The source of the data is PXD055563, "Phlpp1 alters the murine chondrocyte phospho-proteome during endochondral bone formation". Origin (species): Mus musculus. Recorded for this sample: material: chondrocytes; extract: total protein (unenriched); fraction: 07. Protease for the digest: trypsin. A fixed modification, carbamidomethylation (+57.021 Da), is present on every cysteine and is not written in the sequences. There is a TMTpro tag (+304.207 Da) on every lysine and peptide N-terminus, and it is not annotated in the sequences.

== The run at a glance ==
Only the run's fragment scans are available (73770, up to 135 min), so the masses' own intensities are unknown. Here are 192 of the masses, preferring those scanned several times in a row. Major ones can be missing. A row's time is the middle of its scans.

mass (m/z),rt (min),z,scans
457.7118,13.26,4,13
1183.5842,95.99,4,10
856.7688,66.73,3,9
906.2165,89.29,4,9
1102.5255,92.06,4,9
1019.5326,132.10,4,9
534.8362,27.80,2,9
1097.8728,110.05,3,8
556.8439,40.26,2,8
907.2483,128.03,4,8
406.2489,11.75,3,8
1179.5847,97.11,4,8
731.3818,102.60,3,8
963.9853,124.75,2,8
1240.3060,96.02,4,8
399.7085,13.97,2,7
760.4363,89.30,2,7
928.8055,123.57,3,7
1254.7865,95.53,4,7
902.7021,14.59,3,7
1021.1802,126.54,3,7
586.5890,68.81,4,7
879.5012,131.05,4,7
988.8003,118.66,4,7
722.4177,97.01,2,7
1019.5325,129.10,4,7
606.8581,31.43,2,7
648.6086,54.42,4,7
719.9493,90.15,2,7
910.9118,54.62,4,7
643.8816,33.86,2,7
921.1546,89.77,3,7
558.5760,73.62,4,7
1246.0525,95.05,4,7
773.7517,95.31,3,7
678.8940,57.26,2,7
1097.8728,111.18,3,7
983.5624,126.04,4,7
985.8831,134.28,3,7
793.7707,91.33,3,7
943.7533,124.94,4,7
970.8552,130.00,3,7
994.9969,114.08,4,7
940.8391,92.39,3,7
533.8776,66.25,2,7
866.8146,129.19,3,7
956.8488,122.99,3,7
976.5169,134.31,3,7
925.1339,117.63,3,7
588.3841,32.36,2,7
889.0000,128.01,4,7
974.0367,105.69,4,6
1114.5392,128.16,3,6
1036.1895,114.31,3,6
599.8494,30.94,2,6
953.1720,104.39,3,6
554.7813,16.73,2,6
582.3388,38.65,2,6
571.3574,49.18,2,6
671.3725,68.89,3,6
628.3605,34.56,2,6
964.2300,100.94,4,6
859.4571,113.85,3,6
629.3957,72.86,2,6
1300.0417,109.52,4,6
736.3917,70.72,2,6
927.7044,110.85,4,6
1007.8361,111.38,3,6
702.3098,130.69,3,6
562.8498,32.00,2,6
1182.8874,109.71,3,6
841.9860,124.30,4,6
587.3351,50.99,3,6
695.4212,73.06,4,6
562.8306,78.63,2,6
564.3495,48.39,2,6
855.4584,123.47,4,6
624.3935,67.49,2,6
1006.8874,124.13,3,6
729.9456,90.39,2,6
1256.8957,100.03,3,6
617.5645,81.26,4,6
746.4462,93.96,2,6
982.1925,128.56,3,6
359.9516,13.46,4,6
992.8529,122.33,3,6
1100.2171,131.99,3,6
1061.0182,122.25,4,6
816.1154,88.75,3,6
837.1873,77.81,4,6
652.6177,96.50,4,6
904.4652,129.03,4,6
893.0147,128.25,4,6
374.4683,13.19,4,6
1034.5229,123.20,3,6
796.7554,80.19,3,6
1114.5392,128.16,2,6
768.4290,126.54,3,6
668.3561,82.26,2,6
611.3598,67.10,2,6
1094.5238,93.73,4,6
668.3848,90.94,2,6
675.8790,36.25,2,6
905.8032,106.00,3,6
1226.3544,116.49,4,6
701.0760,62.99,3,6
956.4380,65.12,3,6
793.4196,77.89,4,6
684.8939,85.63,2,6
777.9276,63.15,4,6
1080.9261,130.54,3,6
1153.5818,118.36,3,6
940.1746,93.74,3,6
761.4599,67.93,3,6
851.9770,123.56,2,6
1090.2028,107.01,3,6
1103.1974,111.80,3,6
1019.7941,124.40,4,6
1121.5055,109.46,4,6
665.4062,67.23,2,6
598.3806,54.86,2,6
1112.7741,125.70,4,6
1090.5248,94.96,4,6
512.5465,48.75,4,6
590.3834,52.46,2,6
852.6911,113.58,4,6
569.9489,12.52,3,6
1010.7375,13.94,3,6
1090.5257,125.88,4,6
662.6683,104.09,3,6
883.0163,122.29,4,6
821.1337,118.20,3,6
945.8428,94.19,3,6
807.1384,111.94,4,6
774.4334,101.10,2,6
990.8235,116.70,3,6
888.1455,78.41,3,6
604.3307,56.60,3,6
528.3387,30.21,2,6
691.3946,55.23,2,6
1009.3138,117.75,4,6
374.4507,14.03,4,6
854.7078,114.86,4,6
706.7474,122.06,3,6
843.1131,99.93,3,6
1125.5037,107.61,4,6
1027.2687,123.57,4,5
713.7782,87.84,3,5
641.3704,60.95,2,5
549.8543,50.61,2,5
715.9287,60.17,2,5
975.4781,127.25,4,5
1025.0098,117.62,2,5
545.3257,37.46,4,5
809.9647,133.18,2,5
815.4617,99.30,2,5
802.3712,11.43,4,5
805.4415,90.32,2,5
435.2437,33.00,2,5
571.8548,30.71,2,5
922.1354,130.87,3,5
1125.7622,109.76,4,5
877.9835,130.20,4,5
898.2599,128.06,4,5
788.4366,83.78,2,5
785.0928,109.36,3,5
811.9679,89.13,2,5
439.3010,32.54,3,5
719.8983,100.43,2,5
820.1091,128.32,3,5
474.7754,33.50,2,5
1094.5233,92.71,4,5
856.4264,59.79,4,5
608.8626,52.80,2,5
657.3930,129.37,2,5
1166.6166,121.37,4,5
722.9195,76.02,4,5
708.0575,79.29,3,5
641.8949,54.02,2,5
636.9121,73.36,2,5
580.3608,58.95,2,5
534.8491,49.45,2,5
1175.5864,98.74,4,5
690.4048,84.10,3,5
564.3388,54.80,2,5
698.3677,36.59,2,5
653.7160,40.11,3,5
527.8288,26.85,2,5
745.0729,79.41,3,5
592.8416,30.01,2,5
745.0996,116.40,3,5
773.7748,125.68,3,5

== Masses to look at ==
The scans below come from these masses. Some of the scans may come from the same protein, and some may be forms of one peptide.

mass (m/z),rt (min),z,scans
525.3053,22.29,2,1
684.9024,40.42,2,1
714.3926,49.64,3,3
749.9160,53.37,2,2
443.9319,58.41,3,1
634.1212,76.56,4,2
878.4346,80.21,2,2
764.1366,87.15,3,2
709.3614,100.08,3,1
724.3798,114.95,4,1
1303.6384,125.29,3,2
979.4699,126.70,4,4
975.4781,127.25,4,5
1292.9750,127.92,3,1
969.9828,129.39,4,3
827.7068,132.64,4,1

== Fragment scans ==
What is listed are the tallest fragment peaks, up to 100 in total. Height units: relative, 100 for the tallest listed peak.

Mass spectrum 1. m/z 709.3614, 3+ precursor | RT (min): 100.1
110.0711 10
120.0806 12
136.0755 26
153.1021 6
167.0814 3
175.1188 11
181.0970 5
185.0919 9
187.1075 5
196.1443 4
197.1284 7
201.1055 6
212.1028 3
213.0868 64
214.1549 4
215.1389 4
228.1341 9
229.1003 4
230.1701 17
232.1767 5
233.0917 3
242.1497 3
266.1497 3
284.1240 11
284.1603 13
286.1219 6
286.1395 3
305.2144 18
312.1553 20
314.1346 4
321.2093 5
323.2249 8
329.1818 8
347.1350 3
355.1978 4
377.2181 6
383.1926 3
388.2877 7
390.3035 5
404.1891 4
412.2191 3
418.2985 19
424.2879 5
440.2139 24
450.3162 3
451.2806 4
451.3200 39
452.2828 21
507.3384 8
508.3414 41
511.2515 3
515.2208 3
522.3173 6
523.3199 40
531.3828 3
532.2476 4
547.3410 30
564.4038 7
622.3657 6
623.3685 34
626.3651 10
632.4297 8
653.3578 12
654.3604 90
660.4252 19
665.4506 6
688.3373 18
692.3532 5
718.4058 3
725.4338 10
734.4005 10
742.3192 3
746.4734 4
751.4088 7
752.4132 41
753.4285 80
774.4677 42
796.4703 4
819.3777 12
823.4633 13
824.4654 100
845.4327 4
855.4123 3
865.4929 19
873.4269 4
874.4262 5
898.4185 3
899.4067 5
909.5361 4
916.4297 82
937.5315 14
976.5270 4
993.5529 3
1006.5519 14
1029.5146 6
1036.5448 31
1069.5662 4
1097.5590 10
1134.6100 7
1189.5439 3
Assignment: LELNYCIPMGVQGGDR
Chance of being right: 99%
From: Sorting and assembly machinery component 50 homolog (Samm50, Q8BGH2)
Peak annotations: 136.0755 immonium Y, 175.1188 y1, 286.1219 PMG internal, 305.2144 tag ion, 390.3035 a1, 404.1891 y4, 418.2985 b1, 515.2208 y5-NH3, 532.2476 y5, 547.3410 b2, 632.4297 a3, 660.4252 b3, 688.3373 y7, 746.4734 a4, 774.4677 b4, 819.3777 y8, 898.4185 y9-H2O, 899.4067 y9-NH3, 909.5361 a5, 916.4297 y9, 937.5315 b5, 1029.5146 y10, 1069.5662 a6, 1097.5590 b6, 1189.5439 y11
Probable co-eluting peptide: FAMVAPDVQIEDGK, 3+, precursor 710.06. Ions: 451.3200 y1, 508.3414 y2, 523.3199 b2, 623.3685 y3, 654.3604 b3, 752.4132 y4, 753.4285 b4, 824.4654 b5, 865.4929 y5, 993.5529 y6, 1036.5448 b7

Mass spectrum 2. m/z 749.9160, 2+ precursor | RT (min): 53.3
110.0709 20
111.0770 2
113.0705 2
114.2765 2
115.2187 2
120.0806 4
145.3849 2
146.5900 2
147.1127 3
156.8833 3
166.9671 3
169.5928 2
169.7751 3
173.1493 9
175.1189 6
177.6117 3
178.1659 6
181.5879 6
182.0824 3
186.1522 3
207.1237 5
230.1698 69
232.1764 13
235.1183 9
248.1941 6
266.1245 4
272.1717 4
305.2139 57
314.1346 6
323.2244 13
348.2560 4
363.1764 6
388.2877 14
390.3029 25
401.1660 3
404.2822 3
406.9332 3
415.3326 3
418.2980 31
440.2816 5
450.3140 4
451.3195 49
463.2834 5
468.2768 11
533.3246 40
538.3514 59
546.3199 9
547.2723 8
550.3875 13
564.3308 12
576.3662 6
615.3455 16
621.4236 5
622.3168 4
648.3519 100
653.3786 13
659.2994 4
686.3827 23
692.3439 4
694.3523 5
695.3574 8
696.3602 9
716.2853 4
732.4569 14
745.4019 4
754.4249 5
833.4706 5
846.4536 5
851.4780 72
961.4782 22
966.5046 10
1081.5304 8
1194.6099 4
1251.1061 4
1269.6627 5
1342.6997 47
Assignment: IDDPTDSK
Chance of being right: 99%
From: Calreticulin (Calr, P14211)
Peak annotations: 305.2139 tag ion, 314.1346 DPT internal, 390.3029 a1, 401.1660 PTDS internal, 418.2980 b1, 451.3195 y1, 533.3246 b2, 538.3514 y2, 648.3519 b3, 653.3786 y3, 745.4019 b4, 754.4249 y4, 833.4706 y5-H2O, 846.4536 b5, 851.4780 y5, 961.4782 b6, 966.5046 y6, 1081.5304 y7

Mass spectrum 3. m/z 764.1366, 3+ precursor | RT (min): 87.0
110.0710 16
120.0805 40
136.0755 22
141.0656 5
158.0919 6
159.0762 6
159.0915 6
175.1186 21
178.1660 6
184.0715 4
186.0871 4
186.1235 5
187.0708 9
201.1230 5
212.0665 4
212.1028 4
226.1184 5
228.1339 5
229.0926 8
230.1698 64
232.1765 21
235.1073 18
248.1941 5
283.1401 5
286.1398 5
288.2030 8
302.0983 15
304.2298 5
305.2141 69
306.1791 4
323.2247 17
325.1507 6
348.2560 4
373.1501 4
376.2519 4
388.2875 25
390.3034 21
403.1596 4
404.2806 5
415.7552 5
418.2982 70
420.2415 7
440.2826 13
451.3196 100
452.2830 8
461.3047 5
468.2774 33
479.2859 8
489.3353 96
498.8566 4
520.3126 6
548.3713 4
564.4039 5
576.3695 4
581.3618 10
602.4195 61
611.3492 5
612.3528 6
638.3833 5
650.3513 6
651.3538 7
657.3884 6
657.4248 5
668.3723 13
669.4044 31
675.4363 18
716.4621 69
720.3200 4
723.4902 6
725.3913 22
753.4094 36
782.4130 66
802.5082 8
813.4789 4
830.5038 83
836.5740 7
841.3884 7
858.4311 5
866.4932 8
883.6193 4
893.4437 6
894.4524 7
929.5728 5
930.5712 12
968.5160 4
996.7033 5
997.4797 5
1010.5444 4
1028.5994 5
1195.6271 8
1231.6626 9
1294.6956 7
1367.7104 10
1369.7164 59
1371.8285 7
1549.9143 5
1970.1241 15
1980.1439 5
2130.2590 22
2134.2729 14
Assignment: YLGDLSGGQVLKK
Chance of being right: 99%
From: Heme oxygenase 1 (Hmox1, P14901)
Peak annotations: 136.0755 immonium Y, 305.2141 tag ion, 440.2826 a1, 451.3196 y1, 468.2774 b1, 498.8566 y3++, 581.3618 b2, 638.3833 b3, 753.4094 b4, 866.4932 b5, 883.6193 y2, 996.7033 y3, 1010.5444 b7, 1195.6271 b9, 1294.6956 b10

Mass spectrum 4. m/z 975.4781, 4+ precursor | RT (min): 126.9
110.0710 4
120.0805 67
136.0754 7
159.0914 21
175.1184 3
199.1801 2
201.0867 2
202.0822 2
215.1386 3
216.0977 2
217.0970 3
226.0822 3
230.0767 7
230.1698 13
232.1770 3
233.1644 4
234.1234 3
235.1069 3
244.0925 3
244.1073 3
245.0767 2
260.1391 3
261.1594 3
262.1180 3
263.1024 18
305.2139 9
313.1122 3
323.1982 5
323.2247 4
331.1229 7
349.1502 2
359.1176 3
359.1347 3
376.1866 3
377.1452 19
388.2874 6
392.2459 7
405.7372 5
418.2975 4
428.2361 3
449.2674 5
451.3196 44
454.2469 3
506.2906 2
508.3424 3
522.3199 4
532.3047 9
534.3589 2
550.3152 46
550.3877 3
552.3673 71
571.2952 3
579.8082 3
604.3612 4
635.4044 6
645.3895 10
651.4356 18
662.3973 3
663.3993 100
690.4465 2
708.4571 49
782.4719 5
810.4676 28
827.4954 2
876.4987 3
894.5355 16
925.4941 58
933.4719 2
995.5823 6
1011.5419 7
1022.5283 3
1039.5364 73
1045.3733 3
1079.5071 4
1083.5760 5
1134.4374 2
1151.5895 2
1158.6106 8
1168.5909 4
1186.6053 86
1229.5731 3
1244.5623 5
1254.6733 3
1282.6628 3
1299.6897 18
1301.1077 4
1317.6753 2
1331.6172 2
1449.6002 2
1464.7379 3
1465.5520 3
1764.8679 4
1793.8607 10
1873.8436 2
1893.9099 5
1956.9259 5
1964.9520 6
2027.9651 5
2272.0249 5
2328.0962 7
Assignment: SGTIFDNFLITNDEAYAEEFGNETWGVTK with a sodium ion in place of a proton (+21.982 Da); the site is not settled
Chance of being right: 90%
From: Calreticulin (Calr, P14211)
Peak annotations: 120.0805 immonium F, 136.0754 immonium Y, 159.0914 immonium W, 201.0867 EA internal, 202.0822 DN-CO internal, 215.1386 TI internal, 216.0977 TN internal, 226.0822 NE-H2O internal, 230.0767 DN internal, 233.1644 IF-CO internal, 234.1234 NF-CO internal, 235.1069 AY internal, 244.0925 NE internal, 244.1073 WG internal, 261.1594 IF internal, 262.1180 NF internal, 263.1024 FD internal, 305.2139 tag ion, 376.1866 IFD internal, 377.1452 FDN internal, 392.2459 b1, 449.2674 b2, 451.3196 y1, 522.3199 a3, 532.3047 b3-H2O, 534.3589 y2-H2O, 550.3152 b3, 552.3673 y2, 635.4044 a4, 645.3895 b4-H2O, 651.4356 y3, 663.3993 b4, 690.4465 y4-H2O, 708.4571 y4, 782.4719 a5, 810.4676 b5, 894.5355 y5, 925.4941 b6, 995.5823 y6, 1011.5419 a7, 1039.5364 b7, 1158.6106 a8, 1168.5909 b8-H2O, 1186.6053 b8, 1282.6628 b9-NH3, 1299.6897 b9, 1764.8679 b13, 1893.9099 b14, 1964.9520 b15, 2272.0249 y17, 2328.0962 b18

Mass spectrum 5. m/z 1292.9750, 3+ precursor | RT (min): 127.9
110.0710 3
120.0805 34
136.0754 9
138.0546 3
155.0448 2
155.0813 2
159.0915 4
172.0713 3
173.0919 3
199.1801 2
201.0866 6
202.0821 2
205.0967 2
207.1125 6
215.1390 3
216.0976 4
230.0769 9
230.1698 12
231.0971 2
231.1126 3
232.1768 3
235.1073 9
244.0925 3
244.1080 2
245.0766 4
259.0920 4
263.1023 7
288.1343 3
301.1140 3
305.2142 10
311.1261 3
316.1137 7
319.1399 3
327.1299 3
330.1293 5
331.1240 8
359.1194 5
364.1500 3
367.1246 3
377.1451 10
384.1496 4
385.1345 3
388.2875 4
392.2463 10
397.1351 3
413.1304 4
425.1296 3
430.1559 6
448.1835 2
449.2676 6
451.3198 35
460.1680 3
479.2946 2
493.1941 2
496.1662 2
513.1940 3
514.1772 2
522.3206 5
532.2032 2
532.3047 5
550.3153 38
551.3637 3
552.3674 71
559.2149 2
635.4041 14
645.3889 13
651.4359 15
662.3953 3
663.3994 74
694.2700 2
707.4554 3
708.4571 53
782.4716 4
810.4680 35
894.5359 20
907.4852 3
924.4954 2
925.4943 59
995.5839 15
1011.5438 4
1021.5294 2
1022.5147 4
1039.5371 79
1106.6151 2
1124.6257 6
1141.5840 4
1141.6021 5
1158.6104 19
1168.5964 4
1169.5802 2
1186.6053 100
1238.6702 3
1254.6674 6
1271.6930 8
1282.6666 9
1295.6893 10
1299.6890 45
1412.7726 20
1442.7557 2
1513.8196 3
Against scan 4, this peptide measures about 21.98 Da lighter. The peaks in common include that scan's b8, b9, y1, y2, y3, y4, y5 and y6.
Assignment: SGTIFDNFLITNDEAYAEEFGNETWGVTK
Chance of being right: 99%
From: Calreticulin (Calr, P14211)
Peak annotations: 120.0805 immonium F, 136.0754 immonium Y, 159.0915 immonium W, 172.0713 GN internal, 173.0919 EA-CO internal, 201.0866 EA internal, 202.0821 DN-CO internal, 205.0967 FG internal, 207.1125 AY-CO internal, 215.1390 TI internal, 216.0976 TN internal, 230.0769 DN internal, 231.0971 ET internal, 235.1073 AY internal, 244.0925 NE internal, 244.1080 WG internal, 245.0766 DE internal, 259.0920 EE internal, 263.1023 FD internal, 288.1343 TW internal, 301.1140 GNE internal, 305.2142 tag ion, 316.1137 DEA internal, 319.1399 FGN internal, 330.1293 AEE internal, 331.1240 TND internal, 359.1194 NDE internal, 364.1500 EAY internal, 377.1451 FDN internal, 392.2463 b1, 430.1559 NDEA internal, 448.1835 EFGN internal, 449.2676 b2, 451.3198 y1, 460.1680 TNDE internal, 493.1941 YAEE internal, 522.3206 a3, 532.3047 b3-H2O, 550.3153 b3, 552.3674 y2, 635.4041 a4, 645.3889 b4-H2O, 651.4359 y3, 663.3994 b4, 708.4571 y4, 782.4716 a5, 810.4680 b5, 894.5359 y5, 907.4852 b6-H2O, 925.4943 b6, 995.5839 y6, 1011.5438 a7, 1021.5294 b7-H2O, 1022.5147 b7-NH3, 1039.5371 b7, 1106.6151 y7-H2O, 1124.6257 y7, 1158.6104 a8, 1168.5964 b8-H2O, 1169.5802 b8-NH3, 1186.6053 b8, 1238.6702 y8, 1271.6930 a9, 1282.6666 b9-NH3, 1295.6893 y9, 1299.6890 b9, 1412.7726 b10, 1442.7557 y10, 1513.8196 b11

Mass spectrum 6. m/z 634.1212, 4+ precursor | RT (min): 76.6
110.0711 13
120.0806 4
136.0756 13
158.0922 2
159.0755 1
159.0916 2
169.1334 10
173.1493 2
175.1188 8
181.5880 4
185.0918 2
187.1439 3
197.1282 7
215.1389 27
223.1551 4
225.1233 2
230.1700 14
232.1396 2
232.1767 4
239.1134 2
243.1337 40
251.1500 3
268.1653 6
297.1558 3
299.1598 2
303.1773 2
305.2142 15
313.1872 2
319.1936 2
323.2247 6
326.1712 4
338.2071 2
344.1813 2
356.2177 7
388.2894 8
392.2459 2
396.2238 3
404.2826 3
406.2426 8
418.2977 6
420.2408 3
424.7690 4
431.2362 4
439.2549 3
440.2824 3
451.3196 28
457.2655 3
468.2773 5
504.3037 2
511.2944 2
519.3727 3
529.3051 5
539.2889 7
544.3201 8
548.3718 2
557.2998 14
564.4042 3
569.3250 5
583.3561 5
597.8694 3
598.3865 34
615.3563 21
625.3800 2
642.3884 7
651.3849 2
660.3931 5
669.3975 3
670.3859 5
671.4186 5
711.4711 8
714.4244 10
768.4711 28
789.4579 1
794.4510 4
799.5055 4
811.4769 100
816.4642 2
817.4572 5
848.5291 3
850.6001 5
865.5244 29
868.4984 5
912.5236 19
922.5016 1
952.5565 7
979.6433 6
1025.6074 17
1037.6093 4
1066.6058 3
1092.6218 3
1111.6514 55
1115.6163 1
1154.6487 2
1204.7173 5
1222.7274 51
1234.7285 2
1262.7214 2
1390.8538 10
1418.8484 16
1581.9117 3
Assignment: KLEEGGPVYSPPAQVVVR
Chance of being right: 99%
From: Mitochondrial proton/calcium exchanger protein (Letm1, Q9Z2I0)
Peak annotations: 136.0756 immonium Y, 158.0922 y1-NH3, 175.1188 y1, 297.1558 PAQ internal, 305.2142 tag ion, 396.2238 PAQV internal, 583.3561 b5++, 651.3849 b7-H2O++, 660.3931 b7++, 671.4186 y6, 768.4711 y7, 850.6001 b2, 865.5244 y8, 952.5565 y9, 979.6433 b3, 1115.6163 y10, 1204.7173 b6-H2O, 1222.7274 b6, 1390.8538 a8, 1418.8484 b8, 1581.9117 b9

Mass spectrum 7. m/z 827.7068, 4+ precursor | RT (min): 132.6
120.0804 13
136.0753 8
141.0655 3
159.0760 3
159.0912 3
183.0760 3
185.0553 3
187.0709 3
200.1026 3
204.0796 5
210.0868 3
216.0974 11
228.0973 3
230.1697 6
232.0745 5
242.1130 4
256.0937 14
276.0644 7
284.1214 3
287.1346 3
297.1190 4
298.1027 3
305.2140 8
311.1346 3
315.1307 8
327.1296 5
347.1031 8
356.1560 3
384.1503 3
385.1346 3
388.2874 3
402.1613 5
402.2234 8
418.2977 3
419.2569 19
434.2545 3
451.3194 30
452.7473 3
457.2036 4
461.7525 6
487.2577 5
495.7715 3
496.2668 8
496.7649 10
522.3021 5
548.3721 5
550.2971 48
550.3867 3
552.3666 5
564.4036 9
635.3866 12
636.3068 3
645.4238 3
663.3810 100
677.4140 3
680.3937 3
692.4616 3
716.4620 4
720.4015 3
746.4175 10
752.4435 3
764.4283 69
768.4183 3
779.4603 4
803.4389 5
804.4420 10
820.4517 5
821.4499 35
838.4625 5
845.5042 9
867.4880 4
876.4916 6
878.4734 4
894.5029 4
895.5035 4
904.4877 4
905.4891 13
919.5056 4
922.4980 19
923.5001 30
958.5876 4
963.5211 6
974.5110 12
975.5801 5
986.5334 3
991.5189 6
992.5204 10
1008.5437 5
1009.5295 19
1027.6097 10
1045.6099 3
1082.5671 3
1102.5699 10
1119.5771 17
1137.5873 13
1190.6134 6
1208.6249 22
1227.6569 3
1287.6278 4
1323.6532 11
Assignment: LLGGAELSVAAGVAEGQMENILQEATK
Chance of being right: 90%
From: Phosphatidylinositol-3,5-bisphosphate 3-phosphatase MTMR3 (Mtmr3, Q8K296)
Peak annotations: 305.2140 tag ion, 418.2977 b1, 451.3194 y1, 552.3666 y2, 645.4238 b4, 716.4620 b5, 752.4435 y4, 845.5042 b6, 958.5876 b7, 974.5110 y15-NH3++, 975.5801 y6-H2O, 1027.6097 b8-H2O, 1045.6099 b8, 1082.5671 y18++

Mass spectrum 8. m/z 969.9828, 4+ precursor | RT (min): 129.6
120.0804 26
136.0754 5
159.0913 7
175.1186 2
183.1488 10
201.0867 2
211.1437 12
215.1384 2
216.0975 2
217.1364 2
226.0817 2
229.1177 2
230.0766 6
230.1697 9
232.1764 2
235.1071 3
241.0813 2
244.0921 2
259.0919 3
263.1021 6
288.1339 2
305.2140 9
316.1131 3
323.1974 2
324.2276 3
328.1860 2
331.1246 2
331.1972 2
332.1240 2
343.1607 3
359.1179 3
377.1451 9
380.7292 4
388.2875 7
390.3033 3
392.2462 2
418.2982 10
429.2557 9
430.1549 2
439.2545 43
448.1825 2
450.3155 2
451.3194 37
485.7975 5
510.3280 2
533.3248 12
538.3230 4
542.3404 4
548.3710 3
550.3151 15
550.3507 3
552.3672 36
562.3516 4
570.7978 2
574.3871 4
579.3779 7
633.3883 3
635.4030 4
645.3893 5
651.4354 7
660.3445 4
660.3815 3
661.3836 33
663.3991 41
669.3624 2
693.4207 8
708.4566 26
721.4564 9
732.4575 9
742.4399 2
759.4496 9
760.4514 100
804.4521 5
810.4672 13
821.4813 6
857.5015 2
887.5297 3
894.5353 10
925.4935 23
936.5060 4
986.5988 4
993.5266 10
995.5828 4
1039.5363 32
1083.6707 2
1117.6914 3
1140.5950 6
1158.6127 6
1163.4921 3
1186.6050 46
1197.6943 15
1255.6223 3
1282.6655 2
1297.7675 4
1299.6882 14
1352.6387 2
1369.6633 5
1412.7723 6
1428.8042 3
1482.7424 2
The same neutral mass as scan 5, in a different charge state, but 2 min later. Recurring here: scan 5's b9, b10, y1, y2, y3, y4, y5 and y6.
Assignment: SGTIFDNFLITNDEAYAEEFGNETWGVTK
Chance of being right: 99%
From: Calreticulin (Calr, P14211)
Peak annotations: 120.0804 immonium F, 136.0754 immonium Y, 159.0913 immonium W, 201.0867 EA internal, 215.1384 TI internal, 216.0975 TN internal, 226.0817 NE-H2O internal, 230.0766 DN internal, 235.1071 AY internal, 241.0813 EE-H2O internal, 244.0921 NE internal, 259.0919 EE internal, 263.1021 FD internal, 288.1339 TW internal, 305.2140 tag ion, 316.1131 DEA internal, 331.1246 TND internal, 359.1179 NDE internal, 377.1451 FDN internal, 392.2462 b1, 430.1549 NDEA internal, 439.2545 y5-NH3++, 448.1825 EFGN internal, 451.3194 y1, 550.3151 b3, 552.3672 y2, 635.4030 a4, 645.3893 b4-H2O, 651.4354 y3, 663.3991 b4, 708.4566 y4, 810.4672 b5, 894.5353 y5, 925.4935 b6, 995.5828 y6, 1039.5363 b7, 1158.6127 a8, 1186.6050 b8, 1282.6655 b9-NH3, 1299.6882 b9, 1412.7723 b10
Probable co-eluting peptide: IDQVPIIDVMINDFGDQNQK, 3+, precursor 970.86. Ions: 533.3248 b2, 579.3779 y2, 661.3836 b3, 693.4207 y3, 760.4514 b4, 821.4813 y4, 857.5015 b5, 936.5060 y5, 993.5266 y6, 1083.6707 b7, 1140.5950 y7, 1255.6223 y8, 1297.7675 b9, 1369.6633 y9, 1428.8042 b10, 1482.7424 y10

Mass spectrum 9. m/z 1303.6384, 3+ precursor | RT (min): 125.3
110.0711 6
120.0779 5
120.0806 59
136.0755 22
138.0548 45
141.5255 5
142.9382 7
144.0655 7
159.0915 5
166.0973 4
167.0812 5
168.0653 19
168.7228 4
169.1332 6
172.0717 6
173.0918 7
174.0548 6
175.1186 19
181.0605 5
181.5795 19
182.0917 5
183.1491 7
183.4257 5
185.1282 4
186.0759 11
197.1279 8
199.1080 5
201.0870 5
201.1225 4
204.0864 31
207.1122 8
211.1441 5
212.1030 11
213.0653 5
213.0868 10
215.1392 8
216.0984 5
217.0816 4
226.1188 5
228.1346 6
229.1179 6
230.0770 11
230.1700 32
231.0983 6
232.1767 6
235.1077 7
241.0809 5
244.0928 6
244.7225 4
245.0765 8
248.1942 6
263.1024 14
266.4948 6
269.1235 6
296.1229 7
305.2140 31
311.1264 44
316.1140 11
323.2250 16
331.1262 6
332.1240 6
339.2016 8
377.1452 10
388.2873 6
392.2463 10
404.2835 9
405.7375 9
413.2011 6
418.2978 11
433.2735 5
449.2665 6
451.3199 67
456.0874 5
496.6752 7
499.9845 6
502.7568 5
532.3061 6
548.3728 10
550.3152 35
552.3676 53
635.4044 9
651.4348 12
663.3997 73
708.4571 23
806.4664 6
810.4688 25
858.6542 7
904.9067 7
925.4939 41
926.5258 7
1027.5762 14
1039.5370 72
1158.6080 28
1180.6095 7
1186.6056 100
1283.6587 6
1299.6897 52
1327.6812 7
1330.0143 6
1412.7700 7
Relative to scan 5, this peptide measures about 31.99 Da heavier. The peaks in common include that scan's b7, b8, b9, b10, y1, y2, y3 and y4. Shifted by that mass: that scan's y5 to 926.5258, y6 to 1027.5762, y9 to 1327.6812.
Assignment: SGTIFDNFLITNDEAYAEEFGNETW[+31.9898]GVTK
Chance of being right: 90%
From: Calreticulin (Calr, P14211)
Peak annotations: 120.0806 immonium F, 136.0755 immonium Y, 159.0915 immonium W, 172.0717 GN internal, 173.0918 EA-CO internal, 197.1279 TI-H2O internal, 201.0870 EA internal, 201.1225 VT internal, 207.1122 AY-CO internal, 213.0868 ET-H2O internal, 215.1392 TI internal, 216.0984 TN internal, 217.0816 DE-CO internal, 230.0770 DN internal, 231.0983 ET internal, 235.1077 AY internal, 244.0928 NE internal, 245.0765 DE internal, 263.1024 FD internal, 305.2140 tag ion, 316.1140 DEA internal, 331.1262 TND internal, 377.1452 FDN internal, 392.2463 b1, 449.2665 b2, 451.3199 y1, 532.3061 b3-H2O, 550.3152 b3, 552.3676 y2, 635.4044 a4, 651.4348 y3, 663.3997 b4, 708.4571 y4, 810.4688 b5, 925.4939 b6, 926.5258 y5, 1027.5762 y6, 1039.5370 b7, 1158.6080 a8, 1186.6056 b8, 1299.6897 b9, 1327.6812 y9, 1412.7700 b10

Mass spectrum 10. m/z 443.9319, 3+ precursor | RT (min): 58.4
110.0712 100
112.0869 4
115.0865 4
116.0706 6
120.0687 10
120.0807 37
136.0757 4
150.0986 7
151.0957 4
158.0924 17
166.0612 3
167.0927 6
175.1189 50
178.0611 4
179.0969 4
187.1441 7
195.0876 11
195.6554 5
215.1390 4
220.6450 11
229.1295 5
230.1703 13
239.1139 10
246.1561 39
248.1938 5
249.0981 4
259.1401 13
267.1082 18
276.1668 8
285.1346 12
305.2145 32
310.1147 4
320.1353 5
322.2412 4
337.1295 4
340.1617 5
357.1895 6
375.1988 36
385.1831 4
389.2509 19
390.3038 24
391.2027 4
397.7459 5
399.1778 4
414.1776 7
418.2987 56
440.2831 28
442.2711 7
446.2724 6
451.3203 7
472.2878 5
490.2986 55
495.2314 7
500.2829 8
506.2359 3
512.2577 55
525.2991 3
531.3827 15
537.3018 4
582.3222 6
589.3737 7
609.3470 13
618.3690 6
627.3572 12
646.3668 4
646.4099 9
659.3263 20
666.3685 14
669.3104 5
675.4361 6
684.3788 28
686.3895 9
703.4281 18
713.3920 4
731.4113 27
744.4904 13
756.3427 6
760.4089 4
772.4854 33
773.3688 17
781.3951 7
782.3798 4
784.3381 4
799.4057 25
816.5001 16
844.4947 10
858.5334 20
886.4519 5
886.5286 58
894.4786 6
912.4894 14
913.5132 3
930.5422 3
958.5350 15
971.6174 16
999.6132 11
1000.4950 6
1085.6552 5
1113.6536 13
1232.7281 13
Assignment: ILN[+0.9840]GHTLTR
Chance of being right: 99%
From: Mitochondrial proton/calcium exchanger protein (Letm1, Q9Z2I0)
Peak annotations: 110.0712 immonium H, 112.0869 immonium R-NH3, 158.0924 y1-NH3, 175.1189 y1, 259.1401 y2-NH3, 276.1668 y2, 305.2145 tag ion, 310.1147 N[+0.9840]GH internal, 389.2509 y3, 390.3038 a1, 391.2027 y7-H2O++, 418.2987 b1, 472.2878 y4-H2O, 490.2986 y4, 531.3827 b2, 609.3470 y5-H2O, 627.3572 y5, 646.4099 b3, 666.3685 y6-H2O, 675.4361 a4, 684.3788 y6, 703.4281 b4, 781.3951 y7-H2O, 782.3798 y7-NH3, 799.4057 y7, 894.4786 y8-H2O, 912.4894 y8

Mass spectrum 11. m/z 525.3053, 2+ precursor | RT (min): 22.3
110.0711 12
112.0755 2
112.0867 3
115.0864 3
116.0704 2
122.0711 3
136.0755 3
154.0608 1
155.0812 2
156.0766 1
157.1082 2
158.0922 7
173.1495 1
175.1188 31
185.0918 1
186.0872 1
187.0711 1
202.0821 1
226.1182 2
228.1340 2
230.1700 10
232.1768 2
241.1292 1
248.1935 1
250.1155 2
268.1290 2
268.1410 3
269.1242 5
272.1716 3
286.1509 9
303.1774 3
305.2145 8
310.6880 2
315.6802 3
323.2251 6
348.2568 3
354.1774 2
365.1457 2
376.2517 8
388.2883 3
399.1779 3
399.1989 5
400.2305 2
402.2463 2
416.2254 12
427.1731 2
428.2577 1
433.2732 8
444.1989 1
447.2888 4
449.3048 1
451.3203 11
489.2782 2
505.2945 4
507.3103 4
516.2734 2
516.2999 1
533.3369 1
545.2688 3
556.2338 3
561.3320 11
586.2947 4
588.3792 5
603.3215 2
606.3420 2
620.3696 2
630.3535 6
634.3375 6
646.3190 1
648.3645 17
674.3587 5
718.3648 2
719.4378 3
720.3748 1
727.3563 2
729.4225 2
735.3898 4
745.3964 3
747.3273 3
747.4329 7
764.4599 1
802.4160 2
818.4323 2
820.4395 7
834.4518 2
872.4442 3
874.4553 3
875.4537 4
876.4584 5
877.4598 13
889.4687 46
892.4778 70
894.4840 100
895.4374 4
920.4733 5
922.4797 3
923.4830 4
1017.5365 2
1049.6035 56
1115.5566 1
Assignment: AANSVQR
Chance of being right: 99%
From: Rho GTPase-activating protein 29 (Arhgap29, Q8CGF1)
Peak annotations: 112.0867 immonium R-NH3, 157.1082 y1-H2O, 158.0922 y1-NH3, 175.1188 y1, 286.1509 y2-NH3, 303.1774 y2, 305.2145 tag ion, 348.2568 a1, 376.2517 b1, 402.2463 y3, 447.2888 b2, 489.2782 y4, 516.2999 p-H2O++, 533.3369 a3, 561.3320 b3, 586.2947 y5-NH3, 603.3215 y5, 620.3696 a4, 630.3535 b4-H2O, 648.3645 b4, 674.3587 y6, 719.4378 a5, 729.4225 b5-H2O, 747.4329 b5, 1049.6035 p

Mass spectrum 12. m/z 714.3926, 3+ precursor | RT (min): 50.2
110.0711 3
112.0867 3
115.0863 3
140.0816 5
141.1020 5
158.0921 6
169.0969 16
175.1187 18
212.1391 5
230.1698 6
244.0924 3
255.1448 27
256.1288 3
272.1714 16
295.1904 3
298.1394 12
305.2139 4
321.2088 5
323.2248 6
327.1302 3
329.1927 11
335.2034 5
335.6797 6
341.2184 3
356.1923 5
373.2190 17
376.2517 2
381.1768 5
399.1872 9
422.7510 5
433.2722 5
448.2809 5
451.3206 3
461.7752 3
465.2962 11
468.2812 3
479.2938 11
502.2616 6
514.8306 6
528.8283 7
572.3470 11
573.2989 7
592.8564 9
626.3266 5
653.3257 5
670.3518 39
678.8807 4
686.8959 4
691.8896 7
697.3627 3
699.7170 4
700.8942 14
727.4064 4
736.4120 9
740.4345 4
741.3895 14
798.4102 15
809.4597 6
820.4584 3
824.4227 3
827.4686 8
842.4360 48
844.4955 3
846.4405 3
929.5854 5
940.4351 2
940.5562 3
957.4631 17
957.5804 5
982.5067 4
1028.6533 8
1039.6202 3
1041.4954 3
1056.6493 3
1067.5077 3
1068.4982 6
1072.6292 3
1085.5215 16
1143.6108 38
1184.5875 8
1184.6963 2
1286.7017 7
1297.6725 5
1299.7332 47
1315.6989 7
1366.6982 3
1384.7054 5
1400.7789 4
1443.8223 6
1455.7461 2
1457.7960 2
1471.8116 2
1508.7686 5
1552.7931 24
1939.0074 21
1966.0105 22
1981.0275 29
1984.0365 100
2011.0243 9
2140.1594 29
Assignment: QRPASLVQDTAPAETPR
Chance of being right: 99%
From: Heme oxygenase 1 (Hmox1, P14901)
Peak annotations: 112.0867 immonium R-NH3, 141.1020 PA-CO internal, 158.0921 y1-NH3, 169.0969 PA internal, 175.1187 y1, 244.0924 QD internal, 255.1448 y2-NH3, 256.1288 PAS internal, 272.1714 y2, 295.1904 b2++, 298.1394 PAE internal, 305.2139 tag ion, 335.2034 b3-NH3++, 335.6797 y6++, 341.2184 LVQ internal, 356.1923 y3-NH3, 373.2190 y3, 399.1872 PAET internal, 422.7510 b5++, 433.2722 b1, 468.2812 PASLV internal, 479.2938 b6++, 502.2616 y4, 528.8283 b7++, 572.3470 b2-NH3, 573.2989 y5, 592.8564 b8++, 653.3257 y6-NH3, 670.3518 y6, 691.8896 b10-H2O++, 700.8942 b10++, 727.4064 b11-H2O++, 736.4120 b11++, 740.4345 b4-NH3, 741.3895 y7, 820.4584 b13++, 824.4227 y8-H2O, 827.4686 b5-NH3, 842.4360 y8, 844.4955 b5, 846.4405 y16-NH3++, 929.5854 a6, 940.4351 y9-NH3, 940.5562 b6-NH3, 957.4631 y9, 957.5804 b6, 1028.6533 a7, 1039.6202 b7-NH3, 1056.6493 b7, 1067.5077 y10-H2O, 1068.4982 y10-NH3, 1085.5215 y10, 1184.5875 y11, 1184.6963 b8, 1297.6725 y12, 1299.7332 b9, 1366.6982 y13-H2O, 1384.7054 y13, 1400.7789 b10, 1443.8223 a11, 1455.7461 y14, 1471.8116 b11, 1552.7931 y15

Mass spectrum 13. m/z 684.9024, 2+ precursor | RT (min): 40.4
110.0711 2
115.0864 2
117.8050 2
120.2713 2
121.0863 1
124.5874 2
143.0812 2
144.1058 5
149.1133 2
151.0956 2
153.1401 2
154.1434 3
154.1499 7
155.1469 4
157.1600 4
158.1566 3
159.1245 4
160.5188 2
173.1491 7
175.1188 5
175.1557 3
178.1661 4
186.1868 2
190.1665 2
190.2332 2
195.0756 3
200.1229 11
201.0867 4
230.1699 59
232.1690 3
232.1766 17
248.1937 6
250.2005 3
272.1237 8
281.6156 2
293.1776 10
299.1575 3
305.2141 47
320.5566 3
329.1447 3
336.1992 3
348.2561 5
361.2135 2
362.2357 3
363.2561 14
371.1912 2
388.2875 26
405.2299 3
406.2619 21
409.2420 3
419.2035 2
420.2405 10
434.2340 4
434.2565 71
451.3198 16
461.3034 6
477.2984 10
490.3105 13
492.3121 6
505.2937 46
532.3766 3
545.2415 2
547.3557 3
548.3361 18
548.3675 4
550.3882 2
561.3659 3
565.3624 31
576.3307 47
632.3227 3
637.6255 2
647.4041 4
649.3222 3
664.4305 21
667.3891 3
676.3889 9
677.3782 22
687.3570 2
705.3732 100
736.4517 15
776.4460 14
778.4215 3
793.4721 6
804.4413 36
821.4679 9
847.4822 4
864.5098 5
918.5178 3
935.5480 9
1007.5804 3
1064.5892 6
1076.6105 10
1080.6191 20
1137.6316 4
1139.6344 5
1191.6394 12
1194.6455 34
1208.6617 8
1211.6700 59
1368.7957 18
Assignment: EAAEVKN
Chance of being right: 98%
From: Mitochondrial proton/calcium exchanger protein (Letm1, Q9Z2I0)
Peak annotations: 115.0864 AA-CO internal, 143.0812 AA internal, 201.0867 AE internal, 272.1237 AAE internal, 305.2141 tag ion, 371.1912 AAEV internal, 406.2619 a1, 434.2565 b1, 477.2984 a2, 505.2937 b2, 532.3766 VK internal, 547.3557 y2-H2O, 548.3361 a3, 565.3624 y2, 576.3307 b3, 647.4041 y3-NH3, 664.4305 y3, 676.3889 p-NH3++, 677.3782 a4, 687.3570 b4-H2O, 705.3732 b4, 776.4460 y4-NH3, 793.4721 y4, 804.4413 b5, 847.4822 y5-NH3, 864.5098 y5, 918.5178 y6-NH3, 935.5480 y6, 1368.7957 p

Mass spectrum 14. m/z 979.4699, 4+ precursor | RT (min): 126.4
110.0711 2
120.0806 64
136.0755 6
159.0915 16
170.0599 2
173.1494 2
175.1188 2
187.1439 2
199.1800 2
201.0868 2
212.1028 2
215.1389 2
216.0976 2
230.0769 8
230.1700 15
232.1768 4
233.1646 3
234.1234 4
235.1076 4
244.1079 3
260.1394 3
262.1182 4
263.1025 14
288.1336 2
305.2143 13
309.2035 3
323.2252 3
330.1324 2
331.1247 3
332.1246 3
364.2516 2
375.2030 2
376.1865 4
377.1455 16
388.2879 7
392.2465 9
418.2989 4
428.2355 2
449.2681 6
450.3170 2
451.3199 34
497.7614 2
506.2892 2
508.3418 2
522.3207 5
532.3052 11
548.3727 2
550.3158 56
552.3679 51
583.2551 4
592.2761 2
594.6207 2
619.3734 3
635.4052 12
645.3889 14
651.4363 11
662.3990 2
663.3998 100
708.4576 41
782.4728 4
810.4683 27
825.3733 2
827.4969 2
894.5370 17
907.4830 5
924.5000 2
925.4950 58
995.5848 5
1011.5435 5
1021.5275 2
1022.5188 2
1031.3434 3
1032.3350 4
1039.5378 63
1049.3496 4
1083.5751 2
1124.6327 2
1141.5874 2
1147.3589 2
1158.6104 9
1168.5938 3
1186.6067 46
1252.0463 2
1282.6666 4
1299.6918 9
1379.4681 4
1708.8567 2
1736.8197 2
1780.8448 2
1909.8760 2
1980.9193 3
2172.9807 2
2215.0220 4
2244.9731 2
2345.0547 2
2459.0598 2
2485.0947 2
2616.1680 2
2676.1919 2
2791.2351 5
Against scan 5, this peptide measures about 37.95 Da heavier. The peaks in common include that scan's b9, y1, y2, y3, y4, y5, y6 and y7.
Assignment: SGTIFDNFLITNDEAYAEEFGNETWGVTK + a calcium ion in place of two protons (+37.947 Da) (site open)
Chance of being right: 90%
From: Calreticulin (Calr, P14211)
Peak annotations: 120.0806 immonium F, 136.0755 immonium Y, 159.0915 immonium W, 187.1439 TI-CO internal, 201.0868 EA internal, 215.1389 TI internal, 216.0976 TN internal, 230.0769 DN internal, 234.1234 NF-CO internal, 235.1076 AY internal, 244.1079 WG internal, 260.1394 TW-CO internal, 262.1182 NF internal, 263.1025 FD internal, 288.1336 TW internal, 305.2143 tag ion, 330.1324 AEE internal, 364.2516 a1, 375.2030 NFL internal, 376.1865 IFD internal, 377.1455 FDN internal, 392.2465 b1, 449.2681 b2, 451.3199 y1, 522.3207 a3, 532.3052 b3-H2O, 550.3158 b3, 552.3679 y2, 635.4052 a4, 645.3889 b4-H2O, 651.4363 y3, 663.3998 b4, 708.4576 y4, 782.4728 a5, 810.4683 b5, 894.5370 y5, 907.4830 b6-H2O, 925.4950 b6, 995.5848 y6, 1011.5435 a7, 1021.5275 b7-H2O, 1022.5188 b7-NH3, 1039.5378 b7, 1124.6327 y7, 1158.6104 a8, 1168.5938 b8-H2O, 1186.6067 b8, 1252.0463 y19++, 1282.6666 b9-NH3, 1299.6918 b9, 1780.8448 b13, 1909.8760 b14, 1980.9193 b15, 2215.0220 b17, 2485.0947 y19-H2O, 2616.1680 y20, 2791.2351 b22

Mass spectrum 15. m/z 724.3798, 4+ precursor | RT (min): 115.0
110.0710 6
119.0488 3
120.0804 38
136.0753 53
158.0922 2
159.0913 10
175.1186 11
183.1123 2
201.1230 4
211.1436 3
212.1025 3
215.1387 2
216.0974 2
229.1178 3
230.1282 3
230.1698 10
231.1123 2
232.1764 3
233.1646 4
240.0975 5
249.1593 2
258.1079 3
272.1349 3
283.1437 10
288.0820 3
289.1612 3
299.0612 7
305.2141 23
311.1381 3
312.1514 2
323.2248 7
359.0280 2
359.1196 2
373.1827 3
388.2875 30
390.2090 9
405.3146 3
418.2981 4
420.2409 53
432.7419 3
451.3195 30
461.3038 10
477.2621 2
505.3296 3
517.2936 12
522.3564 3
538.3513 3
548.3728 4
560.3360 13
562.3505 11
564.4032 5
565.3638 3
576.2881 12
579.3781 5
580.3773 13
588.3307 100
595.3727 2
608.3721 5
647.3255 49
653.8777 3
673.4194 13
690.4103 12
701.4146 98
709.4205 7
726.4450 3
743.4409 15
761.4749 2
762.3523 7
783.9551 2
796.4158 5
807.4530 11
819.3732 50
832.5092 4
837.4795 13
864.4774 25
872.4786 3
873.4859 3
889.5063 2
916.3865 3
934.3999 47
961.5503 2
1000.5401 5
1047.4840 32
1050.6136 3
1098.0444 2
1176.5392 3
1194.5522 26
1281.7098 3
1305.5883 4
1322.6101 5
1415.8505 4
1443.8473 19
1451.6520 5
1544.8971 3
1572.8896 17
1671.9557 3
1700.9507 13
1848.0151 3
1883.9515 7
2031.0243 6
Assignment: DPAIYFKEQFLDGDAWTNR
Chance of being right: 99%
From: Calreticulin (Calr, P14211)
Peak annotations: 120.0804 immonium F, 136.0753 immonium Y, 158.0922 y1-NH3, 159.0913 immonium W, 175.1186 y1, 201.1230 LD-CO internal, 216.0974 TN internal, 229.1178 LD internal, 240.0975 EQ-H2O internal, 258.1079 EQ internal, 272.1349 y2-NH3, 283.1437 YF-CO internal, 288.0820 DGD internal, 289.1612 y2, 305.2141 tag ion, 311.1381 YF internal, 359.1196 DGDA internal, 373.1827 y3-NH3, 390.2090 y3, 420.2409 b1, 517.2936 b2, 560.3360 a3, 562.3505 KE internal, 576.2881 y4, 580.3773 FK internal, 588.3307 b3, 647.3255 y5, 673.4194 a4, 690.4103 KEQ internal, 701.4146 b4, 709.4205 FKE internal, 743.4409 YFK internal, 762.3523 y6, 819.3732 y7, 837.4795 FKEQ internal, 864.4774 b5, 872.4786 YFKE internal, 873.4859 YFKE internal isotope, 916.3865 y8-H2O, 934.3999 y8, 1047.4840 y9, 1176.5392 y10-H2O, 1194.5522 y10, 1305.5883 y11-NH3, 1322.6101 y11, 1415.8505 a7, 1443.8473 b7, 1451.6520 y12, 1544.8971 a8, 1572.8896 b8, 1700.9507 b9, 1848.0151 b10, 1883.9515 y13, 2031.0243 y14

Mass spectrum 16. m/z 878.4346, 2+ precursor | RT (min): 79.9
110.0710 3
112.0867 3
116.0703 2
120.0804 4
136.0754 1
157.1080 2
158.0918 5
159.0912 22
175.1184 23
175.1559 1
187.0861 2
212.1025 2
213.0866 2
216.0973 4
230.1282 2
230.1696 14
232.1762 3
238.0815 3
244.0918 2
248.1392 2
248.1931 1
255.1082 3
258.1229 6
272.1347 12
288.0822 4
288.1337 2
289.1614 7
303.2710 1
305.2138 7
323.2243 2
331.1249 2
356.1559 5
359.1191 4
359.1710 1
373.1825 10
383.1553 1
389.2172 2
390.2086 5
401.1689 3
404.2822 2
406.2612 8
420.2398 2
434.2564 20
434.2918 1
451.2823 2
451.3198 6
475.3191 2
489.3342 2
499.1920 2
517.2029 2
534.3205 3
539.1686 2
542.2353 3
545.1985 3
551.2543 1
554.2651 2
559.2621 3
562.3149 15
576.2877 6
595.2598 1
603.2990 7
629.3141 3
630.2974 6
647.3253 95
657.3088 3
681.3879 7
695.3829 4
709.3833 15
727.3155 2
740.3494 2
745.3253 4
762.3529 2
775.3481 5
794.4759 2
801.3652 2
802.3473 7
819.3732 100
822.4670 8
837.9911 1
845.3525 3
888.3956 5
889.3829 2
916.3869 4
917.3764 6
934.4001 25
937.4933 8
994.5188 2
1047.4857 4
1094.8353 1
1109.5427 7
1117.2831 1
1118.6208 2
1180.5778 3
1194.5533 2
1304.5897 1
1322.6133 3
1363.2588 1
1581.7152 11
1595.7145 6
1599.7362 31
Compared with scan 15, the neutral mass is about 1138.64 Da lighter. The peaks in common include that scan's y4, y5, y6, y7, y8, y9, y10 and y11. Moved by the same mass: scan 15's b8 to 434.2564 (b1 here), b9 to 562.3149 (b2 here), b10 to 709.3833 (b3 here).
Assignment: EQFLDGDAWTNR
Chance of being right: 99%
From: Calreticulin (Calr, P14211)
Peak annotations: 112.0867 immonium R-NH3, 120.0804 immonium F, 157.1080 y1-H2O, 158.0918 y1-NH3, 159.0912 immonium W, 175.1184 y1, 216.0973 TN internal, 230.1282 AW-CO internal, 244.0918 GDA internal, 258.1229 AW internal, 272.1347 y2-NH3, 288.0822 DGD internal, 288.1337 WT internal, 289.1614 y2, 305.2138 tag ion, 359.1191 DGDA internal, 359.1710 AWT internal, 373.1825 y3-NH3, 389.2172 QFL internal, 390.2086 y3, 401.1689 LDGD internal, 406.2612 a1, 434.2564 b1, 534.3205 a2, 559.2621 y4-NH3, 562.3149 b2, 576.2877 y4, 629.3141 y5-H2O, 630.2974 y5-NH3, 647.3253 y5, 681.3879 a3, 709.3833 b3, 745.3253 y6-NH3, 762.3529 y6, 794.4759 a4, 801.3652 y7-H2O, 802.3473 y7-NH3, 819.3732 y7, 822.4670 b4, 916.3869 y8-H2O, 917.3764 y8-NH3, 934.4001 y8, 937.4933 b5, 994.5188 b6, 1047.4857 y9, 1109.5427 b7, 1180.5778 b8, 1194.5533 y10, 1304.5897 y11-H2O, 1322.6133 y11

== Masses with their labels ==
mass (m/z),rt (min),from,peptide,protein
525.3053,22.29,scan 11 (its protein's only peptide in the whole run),AANSVQR,Arhgap29 (rests on one peptide)
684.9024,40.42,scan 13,EAAEVKN,Letm1
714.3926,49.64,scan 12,QRPASLVQDTAPAETPR,Hmox1
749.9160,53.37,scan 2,IDDPTDSK,Calr
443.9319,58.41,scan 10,ILN[+0.9840]GHTLTR,Letm1
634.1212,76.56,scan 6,KLEEGGPVYSPPAQVVVR,Letm1
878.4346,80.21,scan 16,EQFLDGDAWTNR,Calr
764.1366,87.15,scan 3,YLGDLSGGQVLKK,Hmox1
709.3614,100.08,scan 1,LELNYCIPMGVQGGDR,Samm50
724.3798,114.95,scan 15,DPAIYFKEQFLDGDAWTNR,Calr
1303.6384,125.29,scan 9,SGTIFDNFLITNDEAYAEEFGNETW[+31.9898]GVTK,Calr
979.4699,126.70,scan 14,"SGTIFDNFLITNDEAYAEEFGNETWGVTK and a calcium ion in place of two protons (+37.947 Da), position not fixed by the fragments",Calr
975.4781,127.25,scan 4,SGTIFDNFLITNDEAYAEEFGNETWGVTK with a sodium ion in place of a proton (+21.982 Da); the site is not settled,Calr
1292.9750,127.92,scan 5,SGTIFDNFLITNDEAYAEEFGNETWGVTK,Calr
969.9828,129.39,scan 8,SGTIFDNFLITNDEAYAEEFGNETWGVTK,Calr
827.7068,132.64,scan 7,LLGGAELSVAAGVAEGQMENILQEATK,Mtmr3

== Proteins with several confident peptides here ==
- Scans 2, 4, 5, 8, 9, 14, 15 and 16: 4 peptides of Calreticulin (Calr, P14211). These scans cover residues 18-36, 225-232 and 323-351 of its 416 residues.
- Scans 3 and 12: 2 peptides of Heme oxygenase 1 (Hmox1, P14901). These scans cover residues 137-149 and 238-254 of its 289 residues.
- Scans 6, 10 and 13: 3 peptides of Mitochondrial proton/calcium exchanger protein (Letm1, Q9Z2I0). These scans cover residues 132-149, 184-192 and 732-738 of its 738 residues.